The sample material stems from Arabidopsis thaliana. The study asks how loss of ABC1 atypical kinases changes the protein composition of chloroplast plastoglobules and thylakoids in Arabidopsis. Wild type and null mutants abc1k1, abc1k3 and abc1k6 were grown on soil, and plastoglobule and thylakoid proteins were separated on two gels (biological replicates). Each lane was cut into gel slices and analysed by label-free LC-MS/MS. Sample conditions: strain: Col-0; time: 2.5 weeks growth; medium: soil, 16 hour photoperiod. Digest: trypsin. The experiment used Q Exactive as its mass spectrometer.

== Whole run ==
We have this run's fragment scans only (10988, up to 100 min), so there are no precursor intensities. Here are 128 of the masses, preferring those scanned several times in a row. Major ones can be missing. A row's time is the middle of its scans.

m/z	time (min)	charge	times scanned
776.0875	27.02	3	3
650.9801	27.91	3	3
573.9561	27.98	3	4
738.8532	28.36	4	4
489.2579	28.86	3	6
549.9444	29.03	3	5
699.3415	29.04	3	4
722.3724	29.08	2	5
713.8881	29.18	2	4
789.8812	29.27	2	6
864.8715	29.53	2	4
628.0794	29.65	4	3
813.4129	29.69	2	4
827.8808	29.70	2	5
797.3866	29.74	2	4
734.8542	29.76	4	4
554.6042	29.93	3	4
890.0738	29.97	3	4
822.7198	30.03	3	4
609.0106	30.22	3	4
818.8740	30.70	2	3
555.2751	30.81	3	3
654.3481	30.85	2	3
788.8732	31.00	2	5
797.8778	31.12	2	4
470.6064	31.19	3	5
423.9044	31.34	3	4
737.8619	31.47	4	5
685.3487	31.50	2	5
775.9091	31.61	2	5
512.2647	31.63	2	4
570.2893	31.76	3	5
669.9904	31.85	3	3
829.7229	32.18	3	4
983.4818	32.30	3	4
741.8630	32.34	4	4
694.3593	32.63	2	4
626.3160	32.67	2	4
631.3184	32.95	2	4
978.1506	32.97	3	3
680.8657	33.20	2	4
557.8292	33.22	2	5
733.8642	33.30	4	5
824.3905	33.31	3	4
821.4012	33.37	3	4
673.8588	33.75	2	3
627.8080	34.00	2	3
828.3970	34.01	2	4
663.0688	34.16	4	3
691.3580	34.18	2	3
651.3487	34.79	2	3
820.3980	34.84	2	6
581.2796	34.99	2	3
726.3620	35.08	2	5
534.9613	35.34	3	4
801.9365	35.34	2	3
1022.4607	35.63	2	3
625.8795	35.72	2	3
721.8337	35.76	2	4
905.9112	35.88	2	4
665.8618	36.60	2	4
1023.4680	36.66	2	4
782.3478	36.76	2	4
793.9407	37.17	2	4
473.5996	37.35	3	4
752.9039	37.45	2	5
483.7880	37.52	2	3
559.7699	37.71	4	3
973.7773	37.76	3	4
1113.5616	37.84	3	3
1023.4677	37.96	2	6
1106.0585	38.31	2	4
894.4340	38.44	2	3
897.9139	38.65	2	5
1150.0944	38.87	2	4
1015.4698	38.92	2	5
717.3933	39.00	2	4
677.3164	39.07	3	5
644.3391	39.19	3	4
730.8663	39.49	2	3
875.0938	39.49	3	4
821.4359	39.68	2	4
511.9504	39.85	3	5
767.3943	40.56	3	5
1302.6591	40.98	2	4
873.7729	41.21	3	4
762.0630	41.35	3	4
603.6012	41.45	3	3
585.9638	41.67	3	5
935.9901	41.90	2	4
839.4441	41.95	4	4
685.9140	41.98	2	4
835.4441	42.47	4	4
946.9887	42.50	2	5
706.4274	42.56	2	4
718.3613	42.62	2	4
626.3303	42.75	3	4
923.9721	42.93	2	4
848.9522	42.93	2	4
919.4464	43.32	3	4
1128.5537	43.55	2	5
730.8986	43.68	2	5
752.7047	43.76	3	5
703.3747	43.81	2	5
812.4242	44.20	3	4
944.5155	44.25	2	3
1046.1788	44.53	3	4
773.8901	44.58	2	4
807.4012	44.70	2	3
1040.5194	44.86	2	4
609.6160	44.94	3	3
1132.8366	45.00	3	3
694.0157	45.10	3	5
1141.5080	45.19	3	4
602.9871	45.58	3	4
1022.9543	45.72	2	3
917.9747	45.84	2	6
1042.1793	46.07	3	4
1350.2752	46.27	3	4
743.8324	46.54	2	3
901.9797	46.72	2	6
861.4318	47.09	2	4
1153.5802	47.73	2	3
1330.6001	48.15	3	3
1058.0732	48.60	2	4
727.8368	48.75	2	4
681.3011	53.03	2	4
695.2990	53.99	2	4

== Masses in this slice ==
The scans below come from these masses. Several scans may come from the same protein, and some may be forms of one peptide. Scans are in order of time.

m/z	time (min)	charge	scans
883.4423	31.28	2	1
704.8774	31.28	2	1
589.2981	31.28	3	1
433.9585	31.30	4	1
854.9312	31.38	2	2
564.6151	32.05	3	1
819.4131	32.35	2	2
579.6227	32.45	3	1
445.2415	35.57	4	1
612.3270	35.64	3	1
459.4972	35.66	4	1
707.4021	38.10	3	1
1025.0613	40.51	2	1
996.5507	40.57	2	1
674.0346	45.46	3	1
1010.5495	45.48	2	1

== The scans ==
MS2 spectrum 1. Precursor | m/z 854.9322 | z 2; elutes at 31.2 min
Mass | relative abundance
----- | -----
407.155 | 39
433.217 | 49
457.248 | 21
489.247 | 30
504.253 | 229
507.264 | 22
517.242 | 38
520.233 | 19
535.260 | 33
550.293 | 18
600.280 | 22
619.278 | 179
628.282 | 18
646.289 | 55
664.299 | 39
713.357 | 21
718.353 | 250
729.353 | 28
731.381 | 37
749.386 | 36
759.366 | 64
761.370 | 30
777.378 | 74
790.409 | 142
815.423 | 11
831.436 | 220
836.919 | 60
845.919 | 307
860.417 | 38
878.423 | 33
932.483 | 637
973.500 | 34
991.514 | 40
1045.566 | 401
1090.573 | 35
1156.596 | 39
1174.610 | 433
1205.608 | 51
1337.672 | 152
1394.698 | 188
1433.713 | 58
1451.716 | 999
Ions assigned: 433.217 y4 | 504.253 y5 +A | 619.278 y6 +D | 718.353 y7 +V | 831.436 y8 +I | 932.483 y9 +T | 1045.566 y10 +I | 1174.610 y11 +E | 1337.672 y12 +Y | 1394.698 y13 +G | 1451.716 y14 +G | 790.409 y15++ +K | 664.299 b6 | 777.378 b7 +I | 878.423 b8 +T | 991.514 b9 +I | 1090.573 b10 +V | 1205.608 b11 +D | 1156.596 y11-H2O | 1433.713 y14-H2O | 517.242 b5-H2O | 646.289 b6-H2O | 759.366 b7-H2O | 860.417 b8-H2O | 973.500 b9-H2O | 749.386 a7 | 845.919 parent-H2O++ | 407.155 int(GGYE)
Shortlist:
1. EKGGYEITIVDASNGR - 99%
Protein: Cytochrome f (petA, P56771)

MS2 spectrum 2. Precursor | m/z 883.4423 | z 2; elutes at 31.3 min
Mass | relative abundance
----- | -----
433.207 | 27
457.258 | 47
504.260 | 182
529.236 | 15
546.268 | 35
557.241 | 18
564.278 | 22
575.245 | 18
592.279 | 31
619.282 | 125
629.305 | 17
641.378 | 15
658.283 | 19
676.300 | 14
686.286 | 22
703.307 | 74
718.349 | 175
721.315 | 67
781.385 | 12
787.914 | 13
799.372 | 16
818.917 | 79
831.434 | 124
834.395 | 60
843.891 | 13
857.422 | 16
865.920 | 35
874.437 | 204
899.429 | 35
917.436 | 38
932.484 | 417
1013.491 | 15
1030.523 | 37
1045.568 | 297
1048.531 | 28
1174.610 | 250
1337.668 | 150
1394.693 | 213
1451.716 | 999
Relative to scan 1, the neutral mass is about 57.02 Da heavier. Shared peaks include scan 1's y7, y8, y9, y10, y11, y12, y13 and y14. Shifted by that mass, divided by the ion's charge: scan 1's b6 to 721.315, b7 to 834.395, b9 to 1048.531, y15++ to 818.917.
Ions assigned: 504.260 y5 | 619.282 y6 +D | 718.349 y7 +V | 831.434 y8 +I | 932.484 y9 +T | 1045.568 y10 +I | 1174.610 y11 +E | 1337.668 y12 +Y | 1394.693 y13 +G | 1451.716 y14 +G | 818.917 y15++ +K(cam) | 592.279 b5 | 721.315 b6 +E | 834.395 b7 +I | 1048.531 b9 +TI | 575.245 b5-NH3 | 703.307 b6-H2O | 917.436 b8-H2O | 1030.523 b9-H2O | 564.278 a5 | 874.437 parent-H2O++
Shortlist:
1. EK(cam)GGYEITIVDASNGR - 70%
2. something unlisted - 30%
Protein: Cytochrome f (petA, P56771), if the peptide is right

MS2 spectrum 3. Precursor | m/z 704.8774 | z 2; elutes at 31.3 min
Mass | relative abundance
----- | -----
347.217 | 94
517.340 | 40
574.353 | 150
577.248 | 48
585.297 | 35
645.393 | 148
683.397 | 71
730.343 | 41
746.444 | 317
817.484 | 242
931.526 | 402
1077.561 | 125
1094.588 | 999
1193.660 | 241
Ions assigned: 517.340 y5 | 574.353 y6 +G | 645.393 y7 +A | 746.444 y8 +T | 817.484 y9 +A | 931.526 y10 +N | 1094.588 y11 +Y | 1193.660 y12 +V | 1077.561 y11-NH3
Shortlist:
1. NTVYNATAGGIISK - 99%
Protein: Cytochrome f (petA, P56771)

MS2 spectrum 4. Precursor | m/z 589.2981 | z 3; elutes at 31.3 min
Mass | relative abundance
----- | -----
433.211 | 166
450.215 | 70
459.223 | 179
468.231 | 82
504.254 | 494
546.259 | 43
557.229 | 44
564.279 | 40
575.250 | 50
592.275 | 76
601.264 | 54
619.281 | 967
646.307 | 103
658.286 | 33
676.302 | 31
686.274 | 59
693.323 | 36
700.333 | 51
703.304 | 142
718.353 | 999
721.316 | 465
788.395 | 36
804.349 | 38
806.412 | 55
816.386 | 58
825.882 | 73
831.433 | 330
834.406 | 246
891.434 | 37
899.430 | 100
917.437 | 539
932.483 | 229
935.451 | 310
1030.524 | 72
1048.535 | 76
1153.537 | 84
Against scan 1, this peptide measures about 57.02 Da heavier. The peaks in common include scan 1's y5, y6, y7, y8 and y9. Shifted by that mass: that scan's b6 to 721.316, b7 to 834.406, b8 to 935.451, b9 to 1048.535.
Ions assigned: 504.254 y5 | 619.281 y6 +D | 718.353 y7 +V | 831.433 y8 +I | 932.483 y9 +T | 592.275 b5 | 721.316 b6 +E | 834.406 b7 +I | 935.451 b8 +T | 468.231 b8++ | 1048.535 b9 +I | 601.264 y6-H2O | 700.333 y7-H2O | 575.250 b5-NH3 | 703.304 b6-H2O | 816.386 b7-H2O | 917.437 b8-H2O | 459.223 b8-H2O++ | 1030.524 b9-H2O | 564.279 a5 | 693.323 a6 | 806.412 a7
Shortlist:
1. EK(cam)GGYEITIVDASNGR - 55%
2. E(cam)KGGYEITIVDASNGR - 10%
3. (cam)-EKGGYEITIVDASNGR - 10%
4. something unlisted - 25%
The peaks do not settle the modification site.
Protein: Cytochrome f (petA, P56771), if the peptide is right

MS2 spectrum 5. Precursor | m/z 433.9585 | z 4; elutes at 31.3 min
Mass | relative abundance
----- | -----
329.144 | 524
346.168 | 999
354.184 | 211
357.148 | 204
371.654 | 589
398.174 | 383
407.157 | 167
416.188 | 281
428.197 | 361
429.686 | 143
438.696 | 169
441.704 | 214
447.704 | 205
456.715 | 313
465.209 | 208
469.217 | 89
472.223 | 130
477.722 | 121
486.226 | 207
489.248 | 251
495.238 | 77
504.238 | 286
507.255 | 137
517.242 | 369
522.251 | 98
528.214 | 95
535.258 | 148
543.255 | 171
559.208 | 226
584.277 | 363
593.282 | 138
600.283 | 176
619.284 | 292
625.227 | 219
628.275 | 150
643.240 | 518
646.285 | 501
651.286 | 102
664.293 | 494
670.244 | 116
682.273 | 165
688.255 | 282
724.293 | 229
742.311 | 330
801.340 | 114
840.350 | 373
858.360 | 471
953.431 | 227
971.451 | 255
Ions assigned: 643.240 y6 | 742.311 y7 +V | 371.654 y7++ | 428.197 y8++ +I | 535.258 b5 | 664.293 b6 +E | 416.188 y4-NH3 | 625.227 y6-H2O | 724.293 y7-H2O | 354.184 b4-H2O | 517.242 b5-H2O | 646.285 b6-H2O | 507.255 a5 | 407.157 int(GGYE)
Shortlist:
1. EKGGYEITIVDASNGR + an aluminium ion in place of three protons (+23.958 Da) (site open) - 40%
2. something unlisted - 60%
Protein: Cytochrome f (petA, P56771), if the peptide is right

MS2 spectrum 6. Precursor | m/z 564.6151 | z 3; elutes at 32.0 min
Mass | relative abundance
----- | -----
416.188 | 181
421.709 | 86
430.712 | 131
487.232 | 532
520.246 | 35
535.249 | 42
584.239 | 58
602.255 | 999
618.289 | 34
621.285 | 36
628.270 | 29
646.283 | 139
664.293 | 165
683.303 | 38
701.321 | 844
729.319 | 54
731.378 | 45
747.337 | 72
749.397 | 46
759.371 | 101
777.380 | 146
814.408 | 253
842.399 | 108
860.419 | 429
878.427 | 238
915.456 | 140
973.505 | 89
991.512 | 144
Against scan 1, this peptide measures about 17.03 Da lighter. Shared peaks include that scan's b6, b7, b8 and b9. Moved by the same mass: that scan's y4 to 416.188, y5 to 487.232, y6 to 602.255, y7 to 701.321, y8 to 814.408.
Ions assigned: 416.188 y4 | 487.232 y5 +A | 602.255 y6 +D | 701.321 y7 +V | 814.408 y8 +I | 915.456 y9 +T | 535.249 b5 | 664.293 b6 +E | 777.380 b7 +I | 878.427 b8 +T | 991.512 b9 +I | 759.371 b15++ | 584.239 y6-H2O | 683.303 y7-H2O | 646.283 b6-H2O | 860.419 b8-H2O | 430.712 b8-H2O++ | 973.505 b9-H2O
Shortlist:
1. EKGGYEITIVDASN(-nh3)GR - 60%
2. something unlisted - 40%
Protein: Cytochrome f (petA, P56771), if the peptide is right

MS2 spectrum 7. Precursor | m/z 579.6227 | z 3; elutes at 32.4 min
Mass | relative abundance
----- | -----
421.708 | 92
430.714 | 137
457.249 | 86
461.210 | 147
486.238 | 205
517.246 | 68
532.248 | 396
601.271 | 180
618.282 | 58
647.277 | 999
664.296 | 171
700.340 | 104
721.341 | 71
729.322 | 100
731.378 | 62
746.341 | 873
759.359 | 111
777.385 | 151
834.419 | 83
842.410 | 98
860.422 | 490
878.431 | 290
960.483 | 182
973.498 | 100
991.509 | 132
Ions assigned: 461.210 y4 | 532.248 y5 +A | 647.277 y6 +D | 746.341 y7 +V | 960.483 y9 +TI | 664.296 b6 | 777.385 b7 +I | 878.431 b8 +T | 991.509 b9 +I | 729.322 y7-NH3 | 842.410 y8-NH3 | 421.708 y8-NH3++ | 517.246 b5-H2O | 759.359 b7-H2O | 860.422 b8-H2O | 430.714 b8-H2O++ | 973.498 b9-H2O
Shortlist:
1. EKGGYEITIVDAS(fo)NGR - 35%
2. something unlisted - 65%
Protein: Cytochrome f (petA, P56771), if the peptide is right

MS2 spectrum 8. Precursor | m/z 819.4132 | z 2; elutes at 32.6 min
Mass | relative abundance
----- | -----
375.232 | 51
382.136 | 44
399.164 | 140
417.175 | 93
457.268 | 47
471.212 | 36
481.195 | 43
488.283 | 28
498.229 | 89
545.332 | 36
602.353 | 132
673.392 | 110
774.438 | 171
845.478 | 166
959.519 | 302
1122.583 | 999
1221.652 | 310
Ions assigned: 545.332 y5 | 602.353 y6 +G | 673.392 y7 +A | 774.438 y8 +T | 845.478 y9 +A | 959.519 y10 +N | 1122.583 y11 +Y | 1221.652 y12 +V | 417.175 b4 | 399.164 b4-H2O | 498.229 b5-H2O
Shortlist:
1. SNNTVYNATAGGIIS(fo)K - 85%
2. something unlisted - 15%
Protein: Cytochrome f (petA, P56771)

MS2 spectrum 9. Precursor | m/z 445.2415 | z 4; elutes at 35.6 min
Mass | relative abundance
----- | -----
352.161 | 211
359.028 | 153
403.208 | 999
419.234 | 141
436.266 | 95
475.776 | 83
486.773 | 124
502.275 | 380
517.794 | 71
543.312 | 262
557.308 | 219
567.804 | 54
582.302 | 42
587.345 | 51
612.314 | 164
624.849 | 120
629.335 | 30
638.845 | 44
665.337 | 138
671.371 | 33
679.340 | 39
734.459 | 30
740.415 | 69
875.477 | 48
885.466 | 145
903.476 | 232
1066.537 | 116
Ions assigned: 403.208 y4 | 502.275 y5 +V | 665.337 y6 +Y | 875.477 y8 +PI | 352.161 b3 +DVH | 612.314 b5 +FL | 740.415 b6 +K | 903.476 b7 +Y | 557.308 b9++ +PI | 638.845 b10++ +Y | 885.466 b7-H2O
Shortlist:
1. DVHFLKYPIYVGGNR - 99%
Protein: Cytochrome f (petA, P56771)

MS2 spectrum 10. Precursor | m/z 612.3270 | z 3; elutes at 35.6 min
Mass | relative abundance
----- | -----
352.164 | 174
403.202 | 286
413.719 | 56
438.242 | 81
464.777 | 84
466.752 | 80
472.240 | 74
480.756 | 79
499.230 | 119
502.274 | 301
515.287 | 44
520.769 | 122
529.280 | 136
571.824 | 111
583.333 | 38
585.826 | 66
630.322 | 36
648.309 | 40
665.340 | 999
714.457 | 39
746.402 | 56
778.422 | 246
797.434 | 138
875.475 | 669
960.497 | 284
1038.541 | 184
Compared with scan 9, this peptide measures about 57.02 Da heavier. The peaks in common include scan 9's b3, y4, y5, y6 and y8. Moved by the same mass, divided by the ion's charge: that scan's b6 to 797.434, b7 to 960.497, b9++ to 585.826.
Ions assigned: 403.202 y4 | 502.274 y5 +V | 665.340 y6 +Y | 778.422 y7 +I | 875.475 y8 +P | 438.242 y8++ | 1038.541 y9 +Y | 352.164 b3 +DVH | 499.230 b4 +F | 797.434 b6 +LK(cam) | 960.497 b7 +Y | 480.756 b7++ | 529.280 b8++ +P | 585.826 b9++ +I | 648.309 y6-NH3 | 472.240 b7-NH3++ | 520.769 b8-NH3++ | 583.333 int(HFLK(cam))
Shortlist:
1. DVHFLK(cam)YPIYVGGNR - 75%
2. something unlisted - 25%
Protein: Cytochrome f (petA, P56771), if the peptide is right

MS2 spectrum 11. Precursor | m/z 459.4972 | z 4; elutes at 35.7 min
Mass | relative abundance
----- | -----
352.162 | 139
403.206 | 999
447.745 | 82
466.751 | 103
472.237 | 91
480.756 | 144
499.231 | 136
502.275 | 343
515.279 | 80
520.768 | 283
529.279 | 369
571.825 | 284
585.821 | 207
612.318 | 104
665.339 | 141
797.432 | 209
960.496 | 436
Relative to scan 9, this peptide measures about 57.02 Da heavier. Shared peaks include that scan's b3, b5, y4, y5 and y6. Shifted by that mass, divided by the ion's charge: scan 9's b6 to 797.432, b7 to 960.496, b9++ to 585.821.
Ions assigned: 403.206 y4 | 502.275 y5 +V | 665.339 y6 +Y | 352.162 b3 +DVH | 499.231 b4 +F | 612.318 b5 +L | 797.432 b6 +K(cam) | 960.496 b7 +Y | 480.756 b7++ | 529.279 b8++ +P | 585.821 b9++ +I | 472.237 b7-NH3++ | 520.768 b8-NH3++
Shortlist:
1. DVHFLK(cam)YPIYVGGNR - 90%
Protein: Cytochrome f (petA, P56771)

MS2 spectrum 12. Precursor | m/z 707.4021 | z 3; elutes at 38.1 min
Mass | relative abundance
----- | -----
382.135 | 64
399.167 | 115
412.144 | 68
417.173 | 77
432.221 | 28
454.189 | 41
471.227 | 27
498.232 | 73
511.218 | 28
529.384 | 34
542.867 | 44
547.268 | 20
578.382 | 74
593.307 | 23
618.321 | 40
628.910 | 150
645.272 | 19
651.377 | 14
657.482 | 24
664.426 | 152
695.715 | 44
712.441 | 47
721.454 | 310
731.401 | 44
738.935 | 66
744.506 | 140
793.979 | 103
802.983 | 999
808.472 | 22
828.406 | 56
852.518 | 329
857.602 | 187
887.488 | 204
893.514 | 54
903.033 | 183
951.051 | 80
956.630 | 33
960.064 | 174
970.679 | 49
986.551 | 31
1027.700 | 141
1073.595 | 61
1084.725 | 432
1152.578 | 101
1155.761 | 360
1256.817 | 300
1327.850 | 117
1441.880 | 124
Against scan 8, this peptide measures about 482.37 Da heavier. Shared peaks include scan 8's b4. Moved by the same mass: that scan's y5 to 1027.700 (y9 here), y6 to 1084.725 (y10 here), y7 to 1155.761 (y11 here), y8 to 1256.817 (y12 here), y9 to 1327.850 (y13 here).
Ions assigned: 529.384 y4 | 657.482 y5 +K | 744.506 y6 +S | 857.602 y7 +I | 970.679 y8 +I | 1027.700 y9 +G | 1084.725 y10 +G | 542.867 y10++ | 1155.761 y11 +A | 578.382 y11++ | 1256.817 y12 +T | 628.910 y12++ | 1327.850 y13 +A | 664.426 y13++ | 1441.880 y14 +N | 721.454 y14++ | 802.983 y15++ +Y | 852.518 y16++ +V | 903.033 y17++ +T | 960.064 y18++ +N | 417.173 b4 | 712.441 y14-H2O++ | 793.979 y15-H2O++ | 951.051 y18-H2O++ | 399.167 b4-H2O | 498.232 b5-H2O
Shortlist:
1. SNNTVYNATAGGIISKILRK - 99%
Protein: Cytochrome f (petA, P56771)

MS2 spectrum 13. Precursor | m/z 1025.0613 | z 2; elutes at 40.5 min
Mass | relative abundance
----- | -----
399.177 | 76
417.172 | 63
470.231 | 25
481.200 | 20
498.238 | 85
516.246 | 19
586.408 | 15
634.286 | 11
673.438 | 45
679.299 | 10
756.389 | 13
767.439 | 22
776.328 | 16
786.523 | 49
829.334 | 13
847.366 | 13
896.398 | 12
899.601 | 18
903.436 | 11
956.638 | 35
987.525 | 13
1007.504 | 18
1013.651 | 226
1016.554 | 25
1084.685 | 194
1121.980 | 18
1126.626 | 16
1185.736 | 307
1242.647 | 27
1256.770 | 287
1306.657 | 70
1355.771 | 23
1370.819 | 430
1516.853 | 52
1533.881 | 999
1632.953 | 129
Relative to scan 12, this peptide measures about 71.08 Da lighter. Shared peaks include that scan's b4. Moved by the same mass: that scan's y5 to 586.408 (y4 here), y6 to 673.438 (y5 here), y7 to 786.523 (y6 here), y8 to 899.601 (y7 here), y9 to 956.638 (y8 here).
Ions assigned: 586.408 y4 | 673.438 y5 +S | 786.523 y6 +I | 899.601 y7 +I | 956.638 y8 +G | 1013.651 y9 +G | 1084.685 y10 +A | 1185.736 y11 +T | 1256.770 y12 +A | 1370.819 y13 +N | 1533.881 y14 +Y | 767.439 y14++ | 1632.953 y15 +V | 417.172 b4 | 516.246 b5 +V | 679.299 b6 +Y | 1516.853 y14-NH3 | 498.238 b5-H2O | 776.328 b7-NH3 | 847.366 b8-NH3 | 1016.554 parent-NH3++
Shortlist:
1. SNNTVYNATAGGIISK(cam)ILR - 70%
2. something unlisted - 30%
Protein: Cytochrome f (petA, P56771), if the peptide is right

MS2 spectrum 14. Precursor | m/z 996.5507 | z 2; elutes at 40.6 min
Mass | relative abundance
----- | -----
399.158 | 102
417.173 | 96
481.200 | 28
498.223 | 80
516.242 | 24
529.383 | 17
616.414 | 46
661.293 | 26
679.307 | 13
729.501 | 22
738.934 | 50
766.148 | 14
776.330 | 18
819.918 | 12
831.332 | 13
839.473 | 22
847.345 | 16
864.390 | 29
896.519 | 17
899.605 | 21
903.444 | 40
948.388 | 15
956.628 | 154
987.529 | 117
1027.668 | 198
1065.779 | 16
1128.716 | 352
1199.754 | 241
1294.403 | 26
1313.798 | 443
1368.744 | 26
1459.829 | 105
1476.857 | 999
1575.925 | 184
Compared with scan 12, the neutral mass is about 128.10 Da lighter. Shared peaks include that scan's b4. Shifted by that mass: scan 12's y5 to 529.383 (y4 here), y6 to 616.414 (y5 here), y7 to 729.501 (y6 here), y9 to 899.605 (y8 here), y10 to 956.628 (y9 here).
Ions assigned: 529.383 y4 | 616.414 y5 +S | 729.501 y6 +I | 899.605 y8 +GI | 956.628 y9 +G | 1027.668 y10 +A | 1128.716 y11 +T | 1199.754 y12 +A | 1313.798 y13 +N | 1476.857 y14 +Y | 738.934 y14++ | 1575.925 y15 +V | 417.173 b4 | 516.242 b5 +V | 679.307 b6 +Y | 864.390 b8 +NA | 1459.829 y14-NH3 | 399.158 b4-H2O | 661.293 b6-H2O | 776.330 b7-NH3
Shortlist:
1. SNNTVYNATAGGIISKILR - 99%
Protein: Cytochrome f (petA, P56771)

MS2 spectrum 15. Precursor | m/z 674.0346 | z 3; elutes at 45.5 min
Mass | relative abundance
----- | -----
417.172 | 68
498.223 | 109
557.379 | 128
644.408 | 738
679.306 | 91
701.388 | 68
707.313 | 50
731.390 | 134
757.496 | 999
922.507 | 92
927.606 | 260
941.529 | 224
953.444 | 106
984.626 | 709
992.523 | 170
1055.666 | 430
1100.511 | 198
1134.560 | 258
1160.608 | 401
Ions assigned: 557.379 y4 | 644.408 y5 +S | 757.496 y6 +I | 927.606 y8 +GI | 984.626 y9 +G | 1055.666 y10 +A | 417.172 b4 | 679.306 b6 +VY | 498.223 b5-H2O
Shortlist:
1. SNNTVYNATAGGIISK(fo)ILR - 40%
2. something unlisted - 60%
Protein: Cytochrome f (petA, P56771), if the peptide is right

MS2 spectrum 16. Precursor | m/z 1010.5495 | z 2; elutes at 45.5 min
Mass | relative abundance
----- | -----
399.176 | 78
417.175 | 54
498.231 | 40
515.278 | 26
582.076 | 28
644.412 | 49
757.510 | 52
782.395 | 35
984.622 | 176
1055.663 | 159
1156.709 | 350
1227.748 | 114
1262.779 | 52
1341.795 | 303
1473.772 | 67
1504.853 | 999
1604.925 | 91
Ions assigned: 644.412 y5 | 984.622 y9 | 1055.663 y10 +A | 1156.709 y11 +T | 1227.748 y12 +A | 1341.795 y13 +N | 1504.853 y14 +Y | 417.175 b4 | 498.231 b5-H2O
Shortlist:
1. SNNTVYNATAGGIISK(fo)ILR - 25%
2. SNNTVYNATAGGIIS(fo)KILR - 10%
3. something unlisted - 65%
The peaks do not settle the modification site.
Protein: Cytochrome f (petA, P56771), if the peptide is right

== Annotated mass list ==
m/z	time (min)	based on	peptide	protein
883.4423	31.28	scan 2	EK(cam)GGYEITIVDASNGR (uncertain)	petA, if the peptide is right
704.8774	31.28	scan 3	NTVYNATAGGIISK	petA
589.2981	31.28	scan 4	EK(cam)GGYEITIVDASNGR (uncertain)	petA, if the peptide is right
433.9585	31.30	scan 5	EKGGYEITIVDASNGR with an aluminium ion in place of three protons (+23.958 Da); the site is not settled (only a guess)	petA, if the peptide is right
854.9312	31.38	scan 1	EKGGYEITIVDASNGR	petA
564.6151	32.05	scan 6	EKGGYEITIVDASN(-nh3)GR (uncertain)	petA, if the peptide is right
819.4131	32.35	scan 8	SNNTVYNATAGGIIS(fo)K	petA
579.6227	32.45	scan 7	EKGGYEITIVDAS(fo)NGR (only a guess)	petA, if the peptide is right
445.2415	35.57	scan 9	DVHFLKYPIYVGGNR	petA
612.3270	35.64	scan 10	DVHFLK(cam)YPIYVGGNR (uncertain)	petA, if the peptide is right
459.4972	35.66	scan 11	DVHFLK(cam)YPIYVGGNR	petA
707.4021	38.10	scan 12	SNNTVYNATAGGIISKILRK	petA
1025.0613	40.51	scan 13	SNNTVYNATAGGIISK(cam)ILR (uncertain)	petA, if the peptide is right
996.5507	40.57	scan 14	SNNTVYNATAGGIISKILR	petA
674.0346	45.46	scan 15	SNNTVYNATAGGIISK(fo)ILR (only a guess)	petA, if the peptide is right
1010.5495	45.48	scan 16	SNNTVYNATAGGIISK(fo)ILR (only a guess)	petA, if the peptide is right

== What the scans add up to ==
- Scans 1, 3, 8, 9, 11, 12 and 14: 6 peptides of Cytochrome f (petA, P56771). These scans cover residues 175-189 and 201-236 of its 320 residues. Scans 2, 4, 5, 6, 7, 10, 13, 15 and 16 may belong here too.